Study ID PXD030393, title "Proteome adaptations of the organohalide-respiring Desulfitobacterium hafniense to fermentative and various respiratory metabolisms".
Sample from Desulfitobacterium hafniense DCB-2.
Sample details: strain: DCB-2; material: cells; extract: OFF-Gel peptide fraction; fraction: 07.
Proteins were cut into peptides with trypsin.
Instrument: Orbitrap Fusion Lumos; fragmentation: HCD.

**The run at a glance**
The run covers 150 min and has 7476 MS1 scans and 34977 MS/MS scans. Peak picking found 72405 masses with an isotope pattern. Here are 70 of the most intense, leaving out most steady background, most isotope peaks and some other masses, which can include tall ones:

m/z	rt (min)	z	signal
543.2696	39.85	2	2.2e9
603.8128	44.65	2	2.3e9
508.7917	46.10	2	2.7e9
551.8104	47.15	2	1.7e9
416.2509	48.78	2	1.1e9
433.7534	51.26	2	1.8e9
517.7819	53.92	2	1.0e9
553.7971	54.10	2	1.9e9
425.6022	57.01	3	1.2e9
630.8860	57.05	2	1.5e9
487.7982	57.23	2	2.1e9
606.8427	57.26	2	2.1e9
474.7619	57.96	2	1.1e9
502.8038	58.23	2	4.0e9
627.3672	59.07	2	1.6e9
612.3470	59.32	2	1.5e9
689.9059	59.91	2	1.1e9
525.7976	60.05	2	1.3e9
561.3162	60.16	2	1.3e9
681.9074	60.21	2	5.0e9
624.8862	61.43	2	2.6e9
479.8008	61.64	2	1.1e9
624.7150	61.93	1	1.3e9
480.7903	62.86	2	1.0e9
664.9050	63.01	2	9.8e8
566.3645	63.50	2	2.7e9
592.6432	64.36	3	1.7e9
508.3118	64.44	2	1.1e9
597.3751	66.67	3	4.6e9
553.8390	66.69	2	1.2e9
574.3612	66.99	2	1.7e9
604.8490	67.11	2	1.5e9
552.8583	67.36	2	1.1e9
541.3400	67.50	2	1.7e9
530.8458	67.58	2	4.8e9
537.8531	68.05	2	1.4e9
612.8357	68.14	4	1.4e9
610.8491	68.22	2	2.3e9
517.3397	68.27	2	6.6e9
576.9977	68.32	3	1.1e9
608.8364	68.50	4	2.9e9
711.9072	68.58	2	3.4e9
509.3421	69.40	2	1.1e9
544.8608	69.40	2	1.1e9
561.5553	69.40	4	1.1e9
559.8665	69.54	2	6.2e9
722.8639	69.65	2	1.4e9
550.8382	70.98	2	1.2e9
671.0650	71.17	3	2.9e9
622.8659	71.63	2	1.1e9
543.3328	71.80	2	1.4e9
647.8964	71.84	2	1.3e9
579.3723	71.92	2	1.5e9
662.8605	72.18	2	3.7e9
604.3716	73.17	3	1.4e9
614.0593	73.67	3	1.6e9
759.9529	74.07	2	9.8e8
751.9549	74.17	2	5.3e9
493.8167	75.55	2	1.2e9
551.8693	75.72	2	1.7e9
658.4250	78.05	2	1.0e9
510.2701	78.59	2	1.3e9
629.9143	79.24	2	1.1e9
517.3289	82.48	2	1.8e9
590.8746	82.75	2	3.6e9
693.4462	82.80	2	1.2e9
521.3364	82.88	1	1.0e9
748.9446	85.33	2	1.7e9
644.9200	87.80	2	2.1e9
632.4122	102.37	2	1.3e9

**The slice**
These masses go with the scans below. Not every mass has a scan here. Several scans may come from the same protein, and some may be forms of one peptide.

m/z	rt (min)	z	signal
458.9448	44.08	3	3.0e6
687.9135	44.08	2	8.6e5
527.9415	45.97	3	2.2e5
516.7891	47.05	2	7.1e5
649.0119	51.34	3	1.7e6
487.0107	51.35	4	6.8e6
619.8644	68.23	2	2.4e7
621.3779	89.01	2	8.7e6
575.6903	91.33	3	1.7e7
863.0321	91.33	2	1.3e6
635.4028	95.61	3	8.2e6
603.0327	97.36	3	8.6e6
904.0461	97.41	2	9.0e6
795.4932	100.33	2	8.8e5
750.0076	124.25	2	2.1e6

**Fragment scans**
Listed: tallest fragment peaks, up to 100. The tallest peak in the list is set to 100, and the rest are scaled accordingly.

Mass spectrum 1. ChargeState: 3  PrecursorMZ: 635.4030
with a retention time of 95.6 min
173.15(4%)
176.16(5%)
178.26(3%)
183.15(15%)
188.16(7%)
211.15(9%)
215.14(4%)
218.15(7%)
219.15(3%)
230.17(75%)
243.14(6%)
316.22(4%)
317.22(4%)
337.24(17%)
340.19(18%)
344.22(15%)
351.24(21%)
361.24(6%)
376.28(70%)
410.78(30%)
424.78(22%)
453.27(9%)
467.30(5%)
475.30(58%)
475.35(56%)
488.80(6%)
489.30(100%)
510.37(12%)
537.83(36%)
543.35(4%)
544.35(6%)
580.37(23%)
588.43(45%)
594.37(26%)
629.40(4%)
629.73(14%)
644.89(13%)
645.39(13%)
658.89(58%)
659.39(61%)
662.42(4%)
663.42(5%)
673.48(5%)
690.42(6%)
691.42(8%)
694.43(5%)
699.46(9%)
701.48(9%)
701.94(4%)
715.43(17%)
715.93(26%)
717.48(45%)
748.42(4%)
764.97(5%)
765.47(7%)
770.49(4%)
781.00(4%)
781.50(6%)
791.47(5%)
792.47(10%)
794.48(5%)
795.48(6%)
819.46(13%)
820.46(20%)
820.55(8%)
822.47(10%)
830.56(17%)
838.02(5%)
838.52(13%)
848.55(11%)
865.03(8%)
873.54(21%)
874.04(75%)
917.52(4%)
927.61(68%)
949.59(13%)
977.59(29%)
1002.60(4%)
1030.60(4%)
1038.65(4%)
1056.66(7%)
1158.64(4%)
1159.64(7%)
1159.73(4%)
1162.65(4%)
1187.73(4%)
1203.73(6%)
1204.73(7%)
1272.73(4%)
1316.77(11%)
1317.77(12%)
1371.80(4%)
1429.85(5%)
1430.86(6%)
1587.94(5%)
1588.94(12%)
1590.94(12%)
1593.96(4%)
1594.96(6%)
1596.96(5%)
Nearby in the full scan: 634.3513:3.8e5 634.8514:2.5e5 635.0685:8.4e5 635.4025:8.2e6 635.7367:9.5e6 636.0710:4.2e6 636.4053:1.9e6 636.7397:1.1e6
Marked peaks:
183.15: int. PL-CO
211.15: int. PL
215.14: int. LE-CO
230.17: intact tag
243.14: int. LE
316.22: a1
340.19: int. EPL
344.22: b1
351.24: b2^2
376.28: y1
424.78: b3^2
453.27: int. PLEL
475.35: y2
489.30: b4^2
537.83: b5^2
588.43: y3
594.37: b6^2
629.40: prec-H2O^3
629.73: prec-NH3^3
658.89: b7^2
659.39: b7^2+i
673.48: a2
699.46: y4-H2O
701.48: b2
715.43: b8^2
715.93: b8^2+i
717.48: y4
764.97: b9^2
765.47: b9^2+i
781.00: y9^2
781.50: y9^2+i
820.55: a3
830.56: y5
848.55: b3
927.61: y6
949.59: a4
977.59: b4
1038.65: y7-H2O
1056.66: y7
1159.73: a6
1187.73: b6
1203.73: y8
1204.73: y8+i
1316.77: b7
1317.77: b7+i
1429.85: b8
1430.86: b8+i
Top hit: (tmt)-NK(tmt)FEPLELVK(tmt)
ID confidence: 99%

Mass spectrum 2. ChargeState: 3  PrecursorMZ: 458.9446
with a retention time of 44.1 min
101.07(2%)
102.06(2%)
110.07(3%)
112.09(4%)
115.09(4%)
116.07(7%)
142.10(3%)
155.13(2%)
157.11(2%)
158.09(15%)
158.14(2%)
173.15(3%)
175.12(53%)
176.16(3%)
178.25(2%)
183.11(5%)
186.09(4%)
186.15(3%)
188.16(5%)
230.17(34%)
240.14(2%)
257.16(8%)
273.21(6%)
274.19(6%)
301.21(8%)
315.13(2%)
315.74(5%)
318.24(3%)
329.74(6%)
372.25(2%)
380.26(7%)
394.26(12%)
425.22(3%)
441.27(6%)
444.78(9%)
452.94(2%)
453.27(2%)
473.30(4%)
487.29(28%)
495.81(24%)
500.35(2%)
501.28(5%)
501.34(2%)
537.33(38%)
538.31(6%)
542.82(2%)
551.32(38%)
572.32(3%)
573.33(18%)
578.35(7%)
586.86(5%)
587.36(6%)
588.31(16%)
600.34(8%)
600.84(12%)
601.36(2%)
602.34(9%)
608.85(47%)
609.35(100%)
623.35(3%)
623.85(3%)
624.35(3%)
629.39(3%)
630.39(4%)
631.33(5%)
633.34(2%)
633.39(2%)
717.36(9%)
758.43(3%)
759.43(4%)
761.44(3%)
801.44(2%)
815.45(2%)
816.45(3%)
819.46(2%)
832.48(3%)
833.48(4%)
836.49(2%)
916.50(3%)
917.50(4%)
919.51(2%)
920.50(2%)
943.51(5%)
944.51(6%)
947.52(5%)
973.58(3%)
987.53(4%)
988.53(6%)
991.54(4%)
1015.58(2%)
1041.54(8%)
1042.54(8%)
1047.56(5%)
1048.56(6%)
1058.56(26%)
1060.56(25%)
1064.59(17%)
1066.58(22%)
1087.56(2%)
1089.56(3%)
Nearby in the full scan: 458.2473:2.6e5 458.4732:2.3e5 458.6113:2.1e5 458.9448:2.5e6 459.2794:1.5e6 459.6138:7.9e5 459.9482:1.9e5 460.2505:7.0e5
Marked peaks:
101.07: imm(Q)
102.06: imm(E)
112.09: imm(R-NH3)
157.11: y1-H2O
158.09: y1-NH3
175.12: y1
230.17: intact tag
257.16: y2-NH3
273.21: a1
274.19: y2
301.21: b1
315.13: int. EGQ
329.74: b2^2
394.26: b3^2
452.94: prec-H2O^3
453.27: prec-NH3^3
487.29: b5^2
542.82: b6-NH3^2
551.32: b6^2
588.31: y5
717.36: y6
973.58: b5
Top hit: (tmt)-AK(tmt)EEGQVR
ID confidence: 99%

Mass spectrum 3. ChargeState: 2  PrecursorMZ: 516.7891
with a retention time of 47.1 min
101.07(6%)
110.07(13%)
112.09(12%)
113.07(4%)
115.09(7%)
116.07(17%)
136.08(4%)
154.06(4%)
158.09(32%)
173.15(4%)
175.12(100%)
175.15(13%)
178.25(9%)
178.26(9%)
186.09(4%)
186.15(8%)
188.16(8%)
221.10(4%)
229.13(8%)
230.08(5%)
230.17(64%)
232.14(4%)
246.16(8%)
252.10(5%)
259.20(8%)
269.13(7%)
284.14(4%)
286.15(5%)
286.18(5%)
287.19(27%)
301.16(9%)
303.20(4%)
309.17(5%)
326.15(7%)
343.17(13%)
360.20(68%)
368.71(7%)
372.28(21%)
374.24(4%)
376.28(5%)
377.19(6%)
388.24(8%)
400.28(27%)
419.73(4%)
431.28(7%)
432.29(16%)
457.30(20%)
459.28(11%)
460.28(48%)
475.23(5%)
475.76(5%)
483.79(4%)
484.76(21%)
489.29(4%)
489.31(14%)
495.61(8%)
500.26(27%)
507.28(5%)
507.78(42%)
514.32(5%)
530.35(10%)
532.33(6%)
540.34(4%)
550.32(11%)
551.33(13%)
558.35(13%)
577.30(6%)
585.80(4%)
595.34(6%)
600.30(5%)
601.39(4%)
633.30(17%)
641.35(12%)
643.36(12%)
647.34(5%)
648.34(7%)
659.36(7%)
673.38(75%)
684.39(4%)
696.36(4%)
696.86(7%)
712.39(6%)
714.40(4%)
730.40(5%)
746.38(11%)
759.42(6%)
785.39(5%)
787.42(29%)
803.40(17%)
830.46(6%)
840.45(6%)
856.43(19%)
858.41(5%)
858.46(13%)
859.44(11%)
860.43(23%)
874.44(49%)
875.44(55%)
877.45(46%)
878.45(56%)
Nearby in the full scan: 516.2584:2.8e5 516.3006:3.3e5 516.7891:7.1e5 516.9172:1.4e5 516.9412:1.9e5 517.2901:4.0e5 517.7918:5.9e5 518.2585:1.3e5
Marked peaks:
112.09: imm(R-NH3)
158.09: y1-NH3
175.12: y1
229.13: y2-NH3
230.17: intact tag
246.16: y2
259.20: a1
287.19: b1
343.17: y3-NH3
360.20: y3
372.28: a2
400.28: b2
457.30: b3
475.23: y4
507.78: prec-H2O^2
530.35: a4
540.34: b4-H2O
558.35: b4
633.30: y6
673.38: b5
746.38: y7
759.42: a6
787.42: b6
830.46: a7
840.45: b7-H2O
858.46: b7
Top hit: (tmt)-GIGTDNAR
ID confidence: 99%

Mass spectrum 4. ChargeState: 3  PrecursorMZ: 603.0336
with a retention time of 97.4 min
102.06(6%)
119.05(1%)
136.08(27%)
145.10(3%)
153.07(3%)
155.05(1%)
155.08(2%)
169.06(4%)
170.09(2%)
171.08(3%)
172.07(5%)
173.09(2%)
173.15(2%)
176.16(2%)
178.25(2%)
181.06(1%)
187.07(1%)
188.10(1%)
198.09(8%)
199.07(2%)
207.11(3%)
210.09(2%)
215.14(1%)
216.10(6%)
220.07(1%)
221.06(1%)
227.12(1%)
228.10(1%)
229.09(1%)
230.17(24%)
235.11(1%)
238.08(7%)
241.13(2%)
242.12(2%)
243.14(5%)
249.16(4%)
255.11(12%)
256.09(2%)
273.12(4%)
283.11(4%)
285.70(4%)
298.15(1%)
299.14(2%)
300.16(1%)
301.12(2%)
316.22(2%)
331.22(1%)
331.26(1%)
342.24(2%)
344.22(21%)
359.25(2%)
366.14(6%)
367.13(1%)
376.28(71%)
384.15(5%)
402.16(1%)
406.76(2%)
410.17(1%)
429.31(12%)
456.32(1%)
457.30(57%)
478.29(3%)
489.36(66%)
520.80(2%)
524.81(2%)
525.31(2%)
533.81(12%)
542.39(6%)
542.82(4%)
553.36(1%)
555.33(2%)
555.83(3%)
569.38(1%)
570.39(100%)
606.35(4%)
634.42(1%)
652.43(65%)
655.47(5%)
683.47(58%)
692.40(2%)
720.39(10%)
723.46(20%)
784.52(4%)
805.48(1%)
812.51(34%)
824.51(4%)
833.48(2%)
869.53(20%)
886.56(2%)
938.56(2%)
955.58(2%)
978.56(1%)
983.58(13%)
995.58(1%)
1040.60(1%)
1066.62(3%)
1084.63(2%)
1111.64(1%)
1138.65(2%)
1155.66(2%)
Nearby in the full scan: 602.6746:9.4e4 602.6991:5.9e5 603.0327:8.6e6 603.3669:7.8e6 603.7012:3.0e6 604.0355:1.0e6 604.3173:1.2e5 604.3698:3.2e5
Marked peaks:
102.06: imm(E)
136.08: imm(Y)
145.10: int. TA-CO
155.08: int. TA-H2O
169.06: int. EG-H2O
172.07: int. GN
173.09: int. TA
187.07: int. EG
188.10: int. NT-CO
198.09: int. NT-H2O
207.11: int. AY-CO
215.14: int. IE-CO
216.10: int. NT
230.17: intact tag
235.11: int. AY
243.14: int. IE
255.11: int. GNT-H2O
273.12: int. GNT
283.11: int. EGN-H2O
300.16: int. IEG
301.12: int. EGN
316.22: a1
344.22: b1
359.25: y1-NH3
376.28: y1
402.16: int. EGNT
429.31: a2
457.30: b2
489.36: y2
542.39: a3
553.36: b3-NH3
570.39: b3
634.42: y3-H2O
652.43: y3
655.47: a4
683.47: b4
723.46: y4
784.52: a5
812.51: b5
824.51: y5
869.53: b6
938.56: y6
955.58: a7
978.56: y7-NH3
983.58: b7
995.58: y7
1066.62: b8-H2O
1084.63: b8
1138.65: b9-NH3
1155.66: b9
Top hit: (tmt)-NLLIEGNTAYLK(tmt)
ID confidence: 99%

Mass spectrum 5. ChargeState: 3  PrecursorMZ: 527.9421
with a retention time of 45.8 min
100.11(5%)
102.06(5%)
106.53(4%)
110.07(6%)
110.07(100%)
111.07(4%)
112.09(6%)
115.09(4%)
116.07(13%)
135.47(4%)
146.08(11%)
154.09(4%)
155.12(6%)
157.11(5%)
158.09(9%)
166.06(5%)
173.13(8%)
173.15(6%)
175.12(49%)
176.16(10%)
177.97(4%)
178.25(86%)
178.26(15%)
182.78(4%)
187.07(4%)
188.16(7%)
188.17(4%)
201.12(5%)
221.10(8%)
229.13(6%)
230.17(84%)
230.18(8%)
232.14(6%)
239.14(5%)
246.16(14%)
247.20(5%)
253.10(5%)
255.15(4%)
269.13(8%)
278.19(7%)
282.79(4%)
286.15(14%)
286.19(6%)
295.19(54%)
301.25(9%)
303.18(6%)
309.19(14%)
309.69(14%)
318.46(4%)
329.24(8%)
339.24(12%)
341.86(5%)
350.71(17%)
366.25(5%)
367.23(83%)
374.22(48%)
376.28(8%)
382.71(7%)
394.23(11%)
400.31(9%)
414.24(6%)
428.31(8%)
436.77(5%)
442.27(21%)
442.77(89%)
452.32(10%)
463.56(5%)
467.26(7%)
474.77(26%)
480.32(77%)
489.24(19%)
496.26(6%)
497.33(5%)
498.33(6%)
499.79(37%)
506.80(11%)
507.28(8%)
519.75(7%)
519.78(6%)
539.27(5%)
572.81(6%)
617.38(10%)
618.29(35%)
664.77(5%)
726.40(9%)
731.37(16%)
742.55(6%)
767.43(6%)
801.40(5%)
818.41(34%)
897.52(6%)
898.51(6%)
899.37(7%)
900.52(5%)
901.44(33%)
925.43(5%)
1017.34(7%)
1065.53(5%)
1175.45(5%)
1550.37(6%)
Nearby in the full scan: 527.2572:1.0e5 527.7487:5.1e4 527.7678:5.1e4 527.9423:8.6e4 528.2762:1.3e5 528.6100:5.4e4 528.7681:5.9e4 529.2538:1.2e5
Marked peaks:
102.06: imm(E)
110.07: imm(H)
112.09: imm(R-NH3)
157.11: y1-H2O
158.09: y1-NH3
175.12: y1
230.17: intact tag
286.15: y2-NH3
303.18: y2
309.19: b3^2
339.24: a1
367.23: b1
374.22: y3
382.71: b4^2
452.32: a2
480.32: b2
489.24: y4
617.38: b3
618.29: y5
731.37: y6
818.41: y7
901.44: y8-CH4SO
Top hit: (tmt)-HIHM(ox)SLEDAQR
ID confidence: 99%

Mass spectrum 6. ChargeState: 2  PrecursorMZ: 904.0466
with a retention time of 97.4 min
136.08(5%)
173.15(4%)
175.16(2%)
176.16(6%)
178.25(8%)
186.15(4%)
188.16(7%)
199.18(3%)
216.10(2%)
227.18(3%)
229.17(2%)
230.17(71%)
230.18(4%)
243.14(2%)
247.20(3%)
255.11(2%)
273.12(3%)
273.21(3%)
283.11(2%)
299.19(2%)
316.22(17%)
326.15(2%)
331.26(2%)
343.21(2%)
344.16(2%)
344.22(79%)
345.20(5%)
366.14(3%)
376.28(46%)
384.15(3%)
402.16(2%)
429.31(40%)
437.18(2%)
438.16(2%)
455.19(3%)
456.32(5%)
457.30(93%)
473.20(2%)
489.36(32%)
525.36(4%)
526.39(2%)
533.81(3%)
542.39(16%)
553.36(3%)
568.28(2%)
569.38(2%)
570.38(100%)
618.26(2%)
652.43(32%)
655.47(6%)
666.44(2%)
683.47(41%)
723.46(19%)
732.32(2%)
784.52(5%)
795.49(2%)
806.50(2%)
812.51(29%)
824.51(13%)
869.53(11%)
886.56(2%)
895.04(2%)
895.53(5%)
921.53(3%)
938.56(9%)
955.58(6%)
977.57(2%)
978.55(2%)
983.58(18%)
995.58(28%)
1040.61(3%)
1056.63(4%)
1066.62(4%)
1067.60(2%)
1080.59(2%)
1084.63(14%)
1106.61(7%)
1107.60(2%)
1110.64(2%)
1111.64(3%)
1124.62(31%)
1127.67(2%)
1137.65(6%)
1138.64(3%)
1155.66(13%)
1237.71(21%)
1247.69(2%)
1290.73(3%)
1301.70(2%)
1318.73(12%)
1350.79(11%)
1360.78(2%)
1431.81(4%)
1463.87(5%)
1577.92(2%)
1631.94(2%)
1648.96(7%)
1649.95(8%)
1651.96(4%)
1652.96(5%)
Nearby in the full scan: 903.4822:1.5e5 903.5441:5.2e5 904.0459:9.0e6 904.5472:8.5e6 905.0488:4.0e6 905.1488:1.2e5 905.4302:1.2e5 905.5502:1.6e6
The same neutral mass as scan 4, in a different charge state and at about the same time. Shared peaks include scan 4's b9, y1, y2, y3, y4, y5, y6 and y7.
Marked peaks:
136.08: imm(Y)
199.18: int. LL-CO
216.10: int. NT
227.18: int. LL
230.17: intact tag
243.14: int. IE
255.11: int. GNT-H2O
273.12: int. GNT
316.22: a1
344.16: int. GNTA
344.22: b1
376.28: y1
402.16: int. EGNT
429.31: a2
457.30: b2
489.36: y2
542.39: a3
553.36: b3-NH3
570.38: b3
652.43: y3
655.47: a4
666.44: b4-NH3
683.47: b4
723.46: y4
784.52: a5
795.49: b5-NH3
806.50: y5-H2O
812.51: b5
824.51: y5
869.53: b6
895.04: prec-H2O^2
895.53: prec-NH3^2
921.53: y6-NH3
938.56: y6
955.58: a7
977.57: y7-H2O
978.55: y7-NH3
983.58: b7
995.58: y7
1056.63: a8
1066.62: b8-H2O
1067.60: b8-NH3
1084.63: b8
1106.61: y8-H2O
1107.60: y8-NH3
1124.62: y8
1127.67: a9
1137.65: b9-H2O
1138.64: b9-NH3
1155.66: b9
1237.71: y9
1290.73: a10
1301.70: b10-NH3
1318.73: b10
1350.79: y10
1431.81: b11
1463.87: y11
Top hit: (tmt)-NLLIEGNTAYLK(tmt)
ID confidence: 99%

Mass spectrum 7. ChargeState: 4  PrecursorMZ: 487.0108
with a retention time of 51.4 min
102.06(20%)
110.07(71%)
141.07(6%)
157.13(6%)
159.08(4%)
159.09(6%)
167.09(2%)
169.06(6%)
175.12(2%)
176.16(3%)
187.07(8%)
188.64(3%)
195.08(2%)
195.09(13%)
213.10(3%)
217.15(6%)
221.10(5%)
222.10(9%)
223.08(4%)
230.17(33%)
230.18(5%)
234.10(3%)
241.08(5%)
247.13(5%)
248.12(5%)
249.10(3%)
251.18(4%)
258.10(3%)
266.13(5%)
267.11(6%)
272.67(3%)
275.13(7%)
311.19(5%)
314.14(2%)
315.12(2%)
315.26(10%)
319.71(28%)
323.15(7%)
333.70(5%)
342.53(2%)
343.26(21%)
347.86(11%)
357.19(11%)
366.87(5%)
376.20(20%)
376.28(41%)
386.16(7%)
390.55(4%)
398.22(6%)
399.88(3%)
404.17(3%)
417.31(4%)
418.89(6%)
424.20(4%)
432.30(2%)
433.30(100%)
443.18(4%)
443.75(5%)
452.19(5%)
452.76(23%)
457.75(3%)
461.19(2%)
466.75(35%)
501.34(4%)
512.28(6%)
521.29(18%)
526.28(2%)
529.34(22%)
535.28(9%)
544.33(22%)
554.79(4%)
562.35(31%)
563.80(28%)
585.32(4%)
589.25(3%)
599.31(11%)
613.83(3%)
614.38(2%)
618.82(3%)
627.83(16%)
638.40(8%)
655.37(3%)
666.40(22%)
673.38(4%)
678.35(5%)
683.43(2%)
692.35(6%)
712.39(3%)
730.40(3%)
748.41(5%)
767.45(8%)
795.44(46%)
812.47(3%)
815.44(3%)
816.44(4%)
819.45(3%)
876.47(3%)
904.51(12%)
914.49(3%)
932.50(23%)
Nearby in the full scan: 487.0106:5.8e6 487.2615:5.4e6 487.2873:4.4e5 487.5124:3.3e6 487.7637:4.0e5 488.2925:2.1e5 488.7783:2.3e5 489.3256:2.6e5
Marked peaks:
102.06: imm(E)
110.07: imm(H)
159.08: int. GE-CO
159.09: imm(W)
167.09: int. HG-CO
169.06: int. GE-H2O
187.07: int. GE
188.64: y1^2
195.09: int. HG
217.15: y2^2
230.17: intact tag
247.13: int. HH-CO
249.10: int. HE-H2O
266.13: int. HGA
267.11: int. HE
272.67: y3-H2O^2
275.13: int. HH
315.26: a1
323.15: int. HGAG
333.70: b3^2
343.26: b1
357.19: b6^3
376.20: b7^3
376.28: y1
386.16: int. HEH-H2O
398.22: b4^2
399.88: b8^3
404.17: int. HEH
418.89: b9^3
433.30: y2
457.75: b5-H2O^2
461.19: int. EHHG
466.75: b5^2
501.34: a2
526.28: b6-H2O^2
529.34: b2
535.28: b6^2
544.33: y3-H2O
554.79: b7-H2O^2
562.35: y3
563.80: b7^2
599.31: b8^2
618.82: b9-H2O^2
627.83: b9^2
638.40: a3
666.40: b3
673.38: y4-H2O
692.35: b10^2
730.40: y5-H2O
748.41: y5
767.45: a4
795.44: b4
819.45: y6
876.47: y7
904.51: a5
914.49: b5-H2O
932.50: b5
Top hit: (tmt)-IWHEHHGAGEEGK(tmt)
ID confidence: 99%

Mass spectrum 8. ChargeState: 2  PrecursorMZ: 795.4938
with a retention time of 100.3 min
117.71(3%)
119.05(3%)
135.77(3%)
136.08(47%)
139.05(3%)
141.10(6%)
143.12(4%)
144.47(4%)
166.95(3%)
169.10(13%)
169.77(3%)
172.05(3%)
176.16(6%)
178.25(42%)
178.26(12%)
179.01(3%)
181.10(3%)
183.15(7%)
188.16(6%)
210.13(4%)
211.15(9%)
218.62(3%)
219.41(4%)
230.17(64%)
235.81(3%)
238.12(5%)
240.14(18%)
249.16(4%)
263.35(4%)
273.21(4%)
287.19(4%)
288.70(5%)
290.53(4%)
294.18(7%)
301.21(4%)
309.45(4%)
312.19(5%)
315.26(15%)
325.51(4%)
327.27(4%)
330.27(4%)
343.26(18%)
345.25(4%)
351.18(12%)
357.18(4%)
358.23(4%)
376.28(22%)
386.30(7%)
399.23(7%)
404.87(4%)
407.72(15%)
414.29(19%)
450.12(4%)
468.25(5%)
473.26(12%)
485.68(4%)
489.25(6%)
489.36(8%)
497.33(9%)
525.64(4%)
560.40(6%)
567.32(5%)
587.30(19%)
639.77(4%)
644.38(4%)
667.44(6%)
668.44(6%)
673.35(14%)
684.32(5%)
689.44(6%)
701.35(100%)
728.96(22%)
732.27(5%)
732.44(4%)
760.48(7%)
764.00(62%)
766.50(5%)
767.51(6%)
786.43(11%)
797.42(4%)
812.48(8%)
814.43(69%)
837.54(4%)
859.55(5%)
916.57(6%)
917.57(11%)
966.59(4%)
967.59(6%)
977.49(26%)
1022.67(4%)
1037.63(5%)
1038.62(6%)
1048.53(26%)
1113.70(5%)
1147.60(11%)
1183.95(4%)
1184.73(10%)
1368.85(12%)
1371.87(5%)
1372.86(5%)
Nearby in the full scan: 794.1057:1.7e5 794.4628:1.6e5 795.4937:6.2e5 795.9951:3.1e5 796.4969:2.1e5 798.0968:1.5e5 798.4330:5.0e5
Marked peaks:
230.17: intact tag
315.26: a1
343.26: b1
376.28: y1
386.30: a2
414.29: b2
489.36: y2
497.33: b3-CH4SO
560.40: y3
667.44: b5-CH4SO
689.44: y4
760.48: y5
766.50: b6-CH4SO
837.54: b7-CH4SO
859.55: y6
916.57: y7
966.59: b8-CH4SO
1037.63: b9-CH4SO
1038.62: b9-CH4SO+i
Top hit: (tmt)-LAM(ox)LGVAEALK(tmt)
ID confidence: 90%

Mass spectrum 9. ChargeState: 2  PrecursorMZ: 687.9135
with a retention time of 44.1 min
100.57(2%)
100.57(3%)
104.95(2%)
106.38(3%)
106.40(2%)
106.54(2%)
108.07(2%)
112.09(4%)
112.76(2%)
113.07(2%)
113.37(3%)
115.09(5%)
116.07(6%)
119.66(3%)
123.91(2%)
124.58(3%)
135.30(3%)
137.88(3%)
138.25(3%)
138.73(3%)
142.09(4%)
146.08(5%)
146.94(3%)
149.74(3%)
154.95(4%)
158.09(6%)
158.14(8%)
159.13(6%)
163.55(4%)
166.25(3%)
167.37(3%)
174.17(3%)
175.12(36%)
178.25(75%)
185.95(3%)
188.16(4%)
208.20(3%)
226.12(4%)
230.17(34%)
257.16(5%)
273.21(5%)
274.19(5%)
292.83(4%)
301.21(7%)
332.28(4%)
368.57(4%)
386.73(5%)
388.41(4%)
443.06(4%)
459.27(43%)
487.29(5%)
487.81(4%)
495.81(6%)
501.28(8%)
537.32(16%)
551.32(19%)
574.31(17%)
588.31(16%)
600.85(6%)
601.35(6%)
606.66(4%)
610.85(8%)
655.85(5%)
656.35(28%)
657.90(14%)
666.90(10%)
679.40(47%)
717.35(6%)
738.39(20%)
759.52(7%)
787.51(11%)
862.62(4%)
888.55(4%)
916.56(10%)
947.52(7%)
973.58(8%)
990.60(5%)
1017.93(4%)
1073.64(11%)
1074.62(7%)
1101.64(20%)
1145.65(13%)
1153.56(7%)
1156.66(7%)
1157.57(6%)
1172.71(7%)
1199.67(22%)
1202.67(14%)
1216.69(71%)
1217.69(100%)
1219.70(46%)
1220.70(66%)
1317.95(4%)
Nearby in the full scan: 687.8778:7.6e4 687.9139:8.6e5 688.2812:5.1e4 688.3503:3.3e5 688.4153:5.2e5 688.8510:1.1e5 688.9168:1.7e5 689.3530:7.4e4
Same neutral mass as scan 2, at another charge and at about the same time. Shared peaks include that scan's b1, b5, b5^2, b6^2, y1, y2, y5 and y6.
Marked peaks:
112.09: imm(R-NH3)
158.09: y1-NH3
175.12: y1
230.17: intact tag
257.16: y2-NH3
273.21: a1
274.19: y2
301.21: b1
459.27: y4
487.29: b5^2
551.32: b6^2
588.31: y5
600.85: b7^2
601.35: b7^2+i
679.40: prec-NH3^2
717.35: y6
759.52: a3
787.51: b3
888.55: a4
916.56: b4
973.58: b5
1073.64: a6
1074.62: y7
1101.64: b6
Top hit: (tmt)-AK(tmt)EEGQVR
ID confidence: 99%

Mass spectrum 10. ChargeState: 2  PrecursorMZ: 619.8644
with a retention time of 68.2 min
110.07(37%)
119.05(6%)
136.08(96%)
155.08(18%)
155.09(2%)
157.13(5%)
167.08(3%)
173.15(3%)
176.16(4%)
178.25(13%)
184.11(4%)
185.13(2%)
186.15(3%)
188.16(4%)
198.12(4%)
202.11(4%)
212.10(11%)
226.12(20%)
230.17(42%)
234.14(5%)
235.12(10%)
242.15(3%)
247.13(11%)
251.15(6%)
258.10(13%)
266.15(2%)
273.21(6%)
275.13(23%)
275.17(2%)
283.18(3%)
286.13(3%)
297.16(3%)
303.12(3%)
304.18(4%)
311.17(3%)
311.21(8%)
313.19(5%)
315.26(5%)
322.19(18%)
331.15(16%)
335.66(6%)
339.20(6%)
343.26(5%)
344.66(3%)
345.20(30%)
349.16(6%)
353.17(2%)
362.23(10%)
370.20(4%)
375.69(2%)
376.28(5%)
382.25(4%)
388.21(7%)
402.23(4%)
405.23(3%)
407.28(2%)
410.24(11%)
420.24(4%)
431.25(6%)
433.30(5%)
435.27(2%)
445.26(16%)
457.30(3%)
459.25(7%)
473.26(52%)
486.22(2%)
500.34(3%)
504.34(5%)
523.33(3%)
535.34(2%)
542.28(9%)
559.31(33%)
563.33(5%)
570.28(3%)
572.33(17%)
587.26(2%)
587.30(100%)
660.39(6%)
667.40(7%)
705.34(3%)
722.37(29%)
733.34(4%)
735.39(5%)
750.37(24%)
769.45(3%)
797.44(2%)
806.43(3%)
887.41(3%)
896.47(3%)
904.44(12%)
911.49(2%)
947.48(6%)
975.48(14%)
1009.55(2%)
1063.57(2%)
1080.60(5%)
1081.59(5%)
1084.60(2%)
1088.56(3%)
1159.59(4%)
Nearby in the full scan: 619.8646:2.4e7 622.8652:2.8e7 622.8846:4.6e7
Marked peaks:
136.08: imm(Y)
230.17: intact tag
315.26: a1
343.26: b1
376.28: y1
433.30: y2
457.30: b2
504.34: y3
572.33: b3
667.40: y4
735.39: b4
806.43: b5
896.47: y6
Top hit: (tmt)-LNDYAGK(tmt)
ID confidence: 99%

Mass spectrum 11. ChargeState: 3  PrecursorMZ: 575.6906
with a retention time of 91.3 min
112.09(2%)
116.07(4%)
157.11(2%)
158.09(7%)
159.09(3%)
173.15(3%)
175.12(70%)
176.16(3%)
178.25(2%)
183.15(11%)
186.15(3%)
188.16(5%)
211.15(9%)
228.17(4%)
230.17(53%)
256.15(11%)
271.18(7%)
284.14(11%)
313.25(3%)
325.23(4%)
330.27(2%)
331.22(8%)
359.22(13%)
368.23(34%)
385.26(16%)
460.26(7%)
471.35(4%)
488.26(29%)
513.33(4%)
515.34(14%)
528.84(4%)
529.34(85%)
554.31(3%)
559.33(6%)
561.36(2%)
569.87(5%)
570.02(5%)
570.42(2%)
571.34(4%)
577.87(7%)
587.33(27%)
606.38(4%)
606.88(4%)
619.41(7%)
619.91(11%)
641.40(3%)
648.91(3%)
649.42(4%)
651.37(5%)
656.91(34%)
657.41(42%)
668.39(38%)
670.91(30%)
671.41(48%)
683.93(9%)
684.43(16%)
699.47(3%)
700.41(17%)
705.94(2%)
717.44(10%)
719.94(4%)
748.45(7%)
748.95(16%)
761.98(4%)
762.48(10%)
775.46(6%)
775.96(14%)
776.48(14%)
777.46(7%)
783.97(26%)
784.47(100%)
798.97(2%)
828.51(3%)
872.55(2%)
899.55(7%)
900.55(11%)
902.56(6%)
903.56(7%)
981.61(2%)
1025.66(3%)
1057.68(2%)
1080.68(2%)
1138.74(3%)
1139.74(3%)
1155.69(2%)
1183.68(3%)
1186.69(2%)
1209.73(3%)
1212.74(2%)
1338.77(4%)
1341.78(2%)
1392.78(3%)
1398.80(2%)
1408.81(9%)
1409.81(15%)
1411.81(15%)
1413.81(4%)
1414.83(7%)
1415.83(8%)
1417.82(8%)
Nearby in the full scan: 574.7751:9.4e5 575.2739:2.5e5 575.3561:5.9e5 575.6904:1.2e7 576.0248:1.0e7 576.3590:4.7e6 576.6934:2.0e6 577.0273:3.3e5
Marked peaks:
112.09: imm(R-NH3)
157.11: y1-H2O
158.09: y1-NH3
159.09: imm(W)
175.12: y1
183.15: int. PL-CO
211.15: int. PL
230.17: intact tag
256.15: int. PW-CO
271.18: y2-NH3
284.14: int. PW
331.22: a1
359.22: b1
368.23: y3-NH3
385.26: y3
460.26: a2
471.35: int. LK(tmt)
488.26: b2
513.33: y6^2
529.34: b5^2
554.31: y4-NH3
559.33: a3
561.36: y7-NH3^2
569.87: y7^2
570.42: int. VLK(tmt)
571.34: y4
577.87: b6^2
587.33: b3
619.41: y8^2
641.40: int. K(tmt)PW
651.37: y5-NH3
668.39: y5
670.91: b7^2
671.41: b7^2+i
683.93: y9^2
699.47: int. EVLK(tmt)
700.41: b4
1025.66: y6
1057.68: b5
1138.74: y7
1139.74: y7+i
Top hit: (tmt)-EEVLK(tmt)PWPLR
ID confidence: 99%

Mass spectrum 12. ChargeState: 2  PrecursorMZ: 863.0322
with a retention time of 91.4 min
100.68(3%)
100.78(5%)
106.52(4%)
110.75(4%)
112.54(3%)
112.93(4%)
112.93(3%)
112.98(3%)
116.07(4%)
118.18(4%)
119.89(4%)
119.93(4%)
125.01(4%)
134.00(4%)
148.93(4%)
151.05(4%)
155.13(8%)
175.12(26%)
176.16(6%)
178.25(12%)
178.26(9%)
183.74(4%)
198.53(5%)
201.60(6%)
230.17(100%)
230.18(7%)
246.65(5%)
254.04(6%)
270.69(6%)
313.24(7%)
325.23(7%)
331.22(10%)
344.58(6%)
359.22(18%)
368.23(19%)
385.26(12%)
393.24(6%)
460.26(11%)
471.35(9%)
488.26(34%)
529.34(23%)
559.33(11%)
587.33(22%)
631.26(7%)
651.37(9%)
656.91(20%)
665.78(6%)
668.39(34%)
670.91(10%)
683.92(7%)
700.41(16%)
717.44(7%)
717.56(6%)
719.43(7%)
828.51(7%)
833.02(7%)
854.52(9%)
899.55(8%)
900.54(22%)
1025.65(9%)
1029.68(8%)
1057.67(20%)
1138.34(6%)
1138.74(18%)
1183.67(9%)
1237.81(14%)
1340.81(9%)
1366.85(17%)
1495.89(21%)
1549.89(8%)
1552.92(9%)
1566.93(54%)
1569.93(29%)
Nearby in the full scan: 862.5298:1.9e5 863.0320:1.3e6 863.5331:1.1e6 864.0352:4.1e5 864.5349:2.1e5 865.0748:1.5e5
The same neutral mass as scan 11, in a different charge state and at about the same time. Shared peaks include scan 11's b5^2, b7^2, y1, y3, y5, y6, y7 and y9^2.
Marked peaks:
175.12: y1
230.17: intact tag
331.22: a1
359.22: b1
368.23: y3-NH3
385.26: y3
460.26: a2
471.35: int. LK(tmt)
488.26: b2
529.34: b5^2
559.33: a3
587.33: b3
651.37: y5-NH3
668.39: y5
670.91: b7^2
683.92: y9^2
700.41: b4
719.43: b8^2
854.52: prec-NH3^2
1025.65: y6
1029.68: a5
1057.67: b5
1138.74: y7
1237.81: y8
1340.81: b7
1366.85: y9
Top hit: (tmt)-EEVLK(tmt)PWPLR
ID confidence: 99%

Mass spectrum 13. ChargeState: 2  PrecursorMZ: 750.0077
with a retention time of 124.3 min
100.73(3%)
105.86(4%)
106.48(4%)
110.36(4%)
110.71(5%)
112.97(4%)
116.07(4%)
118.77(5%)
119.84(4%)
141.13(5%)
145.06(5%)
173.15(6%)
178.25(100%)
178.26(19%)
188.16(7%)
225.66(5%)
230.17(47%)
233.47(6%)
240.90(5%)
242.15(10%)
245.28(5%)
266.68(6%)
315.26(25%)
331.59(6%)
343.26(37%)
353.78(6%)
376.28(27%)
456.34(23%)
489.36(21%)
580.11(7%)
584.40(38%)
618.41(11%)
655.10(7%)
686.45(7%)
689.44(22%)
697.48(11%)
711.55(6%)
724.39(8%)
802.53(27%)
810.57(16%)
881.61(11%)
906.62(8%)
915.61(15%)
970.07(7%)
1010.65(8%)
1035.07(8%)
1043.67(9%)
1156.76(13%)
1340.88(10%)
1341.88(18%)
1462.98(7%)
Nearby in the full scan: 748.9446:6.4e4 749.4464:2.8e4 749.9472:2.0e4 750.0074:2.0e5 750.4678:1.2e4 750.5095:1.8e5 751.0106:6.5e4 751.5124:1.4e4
Marked peaks:
230.17: intact tag
242.15: int. IQ
315.26: a1
343.26: b1
376.28: y1
456.34: b2
489.36: y2
584.40: b3
618.41: y3
689.44: y4
697.48: b4
802.53: y5
810.57: b5
881.61: b6
915.61: y6
1010.65: b7
1043.67: y7
1156.76: y8
Top hit: (tmt)-IIQIIAELK(tmt)
ID confidence: 99%

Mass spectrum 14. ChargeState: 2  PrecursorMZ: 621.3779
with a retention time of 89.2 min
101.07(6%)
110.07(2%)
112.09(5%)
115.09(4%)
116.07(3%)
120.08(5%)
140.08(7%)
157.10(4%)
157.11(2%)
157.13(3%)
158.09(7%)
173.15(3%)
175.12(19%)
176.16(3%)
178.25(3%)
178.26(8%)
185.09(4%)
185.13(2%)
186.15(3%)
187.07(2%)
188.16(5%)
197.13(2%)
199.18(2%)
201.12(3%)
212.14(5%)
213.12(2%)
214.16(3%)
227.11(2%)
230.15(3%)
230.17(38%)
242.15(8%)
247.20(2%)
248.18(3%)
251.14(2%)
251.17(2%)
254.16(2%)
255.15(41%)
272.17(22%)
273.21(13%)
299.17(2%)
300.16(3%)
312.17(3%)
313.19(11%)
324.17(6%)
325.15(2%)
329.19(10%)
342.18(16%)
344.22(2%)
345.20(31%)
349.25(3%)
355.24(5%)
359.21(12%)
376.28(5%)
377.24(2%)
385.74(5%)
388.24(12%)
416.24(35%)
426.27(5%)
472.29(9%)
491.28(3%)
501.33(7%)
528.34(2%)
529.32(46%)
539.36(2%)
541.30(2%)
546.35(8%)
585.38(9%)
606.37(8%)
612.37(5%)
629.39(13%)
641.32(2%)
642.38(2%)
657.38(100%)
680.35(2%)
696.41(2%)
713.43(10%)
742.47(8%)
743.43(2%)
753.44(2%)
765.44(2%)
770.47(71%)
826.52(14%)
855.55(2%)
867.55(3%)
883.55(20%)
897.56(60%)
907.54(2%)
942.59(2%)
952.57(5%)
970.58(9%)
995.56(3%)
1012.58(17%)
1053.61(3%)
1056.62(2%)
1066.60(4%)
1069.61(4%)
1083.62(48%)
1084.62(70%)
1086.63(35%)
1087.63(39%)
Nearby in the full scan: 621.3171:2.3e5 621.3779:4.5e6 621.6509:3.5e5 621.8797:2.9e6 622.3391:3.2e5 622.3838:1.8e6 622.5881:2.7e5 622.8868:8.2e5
Marked peaks:
101.07: imm(Q)
112.09: imm(R-NH3)
157.10: int. SP-CO
157.11: y1-H2O
157.13: int. AL-CO
158.09: y1-NH3
175.12: y1
185.09: int. SP
185.13: int. AL
201.12: int. IS
214.16: int. LQ-CO
230.17: intact tag
242.15: int. LQ
254.16: y2-H2O
255.15: y2-NH3
272.17: y2
313.19: int. ALQ
342.18: y3-NH3
345.20: b1
355.24: int. LQL
359.21: y3
388.24: a2
416.24: b2
426.27: int. ALQL
472.29: y4
501.33: a3
529.32: b3
585.38: y5
612.37: prec-H2O^2
629.39: a4
657.38: b4
696.41: y6-NH3
713.43: y6
742.47: a5
753.44: b5-NH3
770.47: b5
826.52: y7
855.55: a6
883.55: b6
897.56: y8
942.59: a7
952.57: b7-H2O
970.58: b7
Top hit: (tmt)-DALQLISPR
ID confidence: 99%

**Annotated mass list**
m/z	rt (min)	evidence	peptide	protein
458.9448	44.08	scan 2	(tmt)-AK(tmt)EEGQVR	polA
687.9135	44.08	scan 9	(tmt)-AK(tmt)EEGQVR	polA
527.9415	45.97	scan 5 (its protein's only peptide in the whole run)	(tmt)-HIHM(ox)SLEDAQR	Phosphate propanoyltransferase (B8G0E9) (rests on one peptide)
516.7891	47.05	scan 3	(tmt)-GIGTDNAR	FAD:protein FMN transferase (B8FP26)
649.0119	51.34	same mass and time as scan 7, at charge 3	(tmt)-IWHEHHGAGEEGK(tmt)	polA
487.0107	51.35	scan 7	(tmt)-IWHEHHGAGEEGK(tmt)	polA
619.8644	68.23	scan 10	(tmt)-LNDYAGK(tmt)	FAD:protein FMN transferase (B8FP26)
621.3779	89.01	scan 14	(tmt)-DALQLISPR	polA
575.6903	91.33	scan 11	(tmt)-EEVLK(tmt)PWPLR	polA
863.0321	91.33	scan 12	(tmt)-EEVLK(tmt)PWPLR	polA
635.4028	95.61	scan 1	(tmt)-NK(tmt)FEPLELVK(tmt)	polA
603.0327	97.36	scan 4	(tmt)-NLLIEGNTAYLK(tmt)	FAD:protein FMN transferase (B8FP26)
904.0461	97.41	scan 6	(tmt)-NLLIEGNTAYLK(tmt)	FAD:protein FMN transferase (B8FP26)
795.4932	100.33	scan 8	(tmt)-LAM(ox)LGVAEALK(tmt)	polA
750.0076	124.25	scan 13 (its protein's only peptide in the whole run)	(tmt)-IIQIIAELK(tmt)	Hemerythrin-like metal-binding protein (B8FZG8) (rests on one peptide)

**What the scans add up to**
- Scans 1, 2, 7, 8, 9, 11, 12 and 14: 6 peptides of DNA polymerase I (polA, B8FU82). These scans cover residues 135-143, 283-295, 300-309, 422-431, 751-758 and 800-810 of its 873 residues.
- Scans 3, 4, 6 and 10: 3 peptides of FAD:protein FMN transferase (Dhaf_1499, B8FP26). These scans cover residues 114-120, 159-166 and 184-195 of its 380 residues.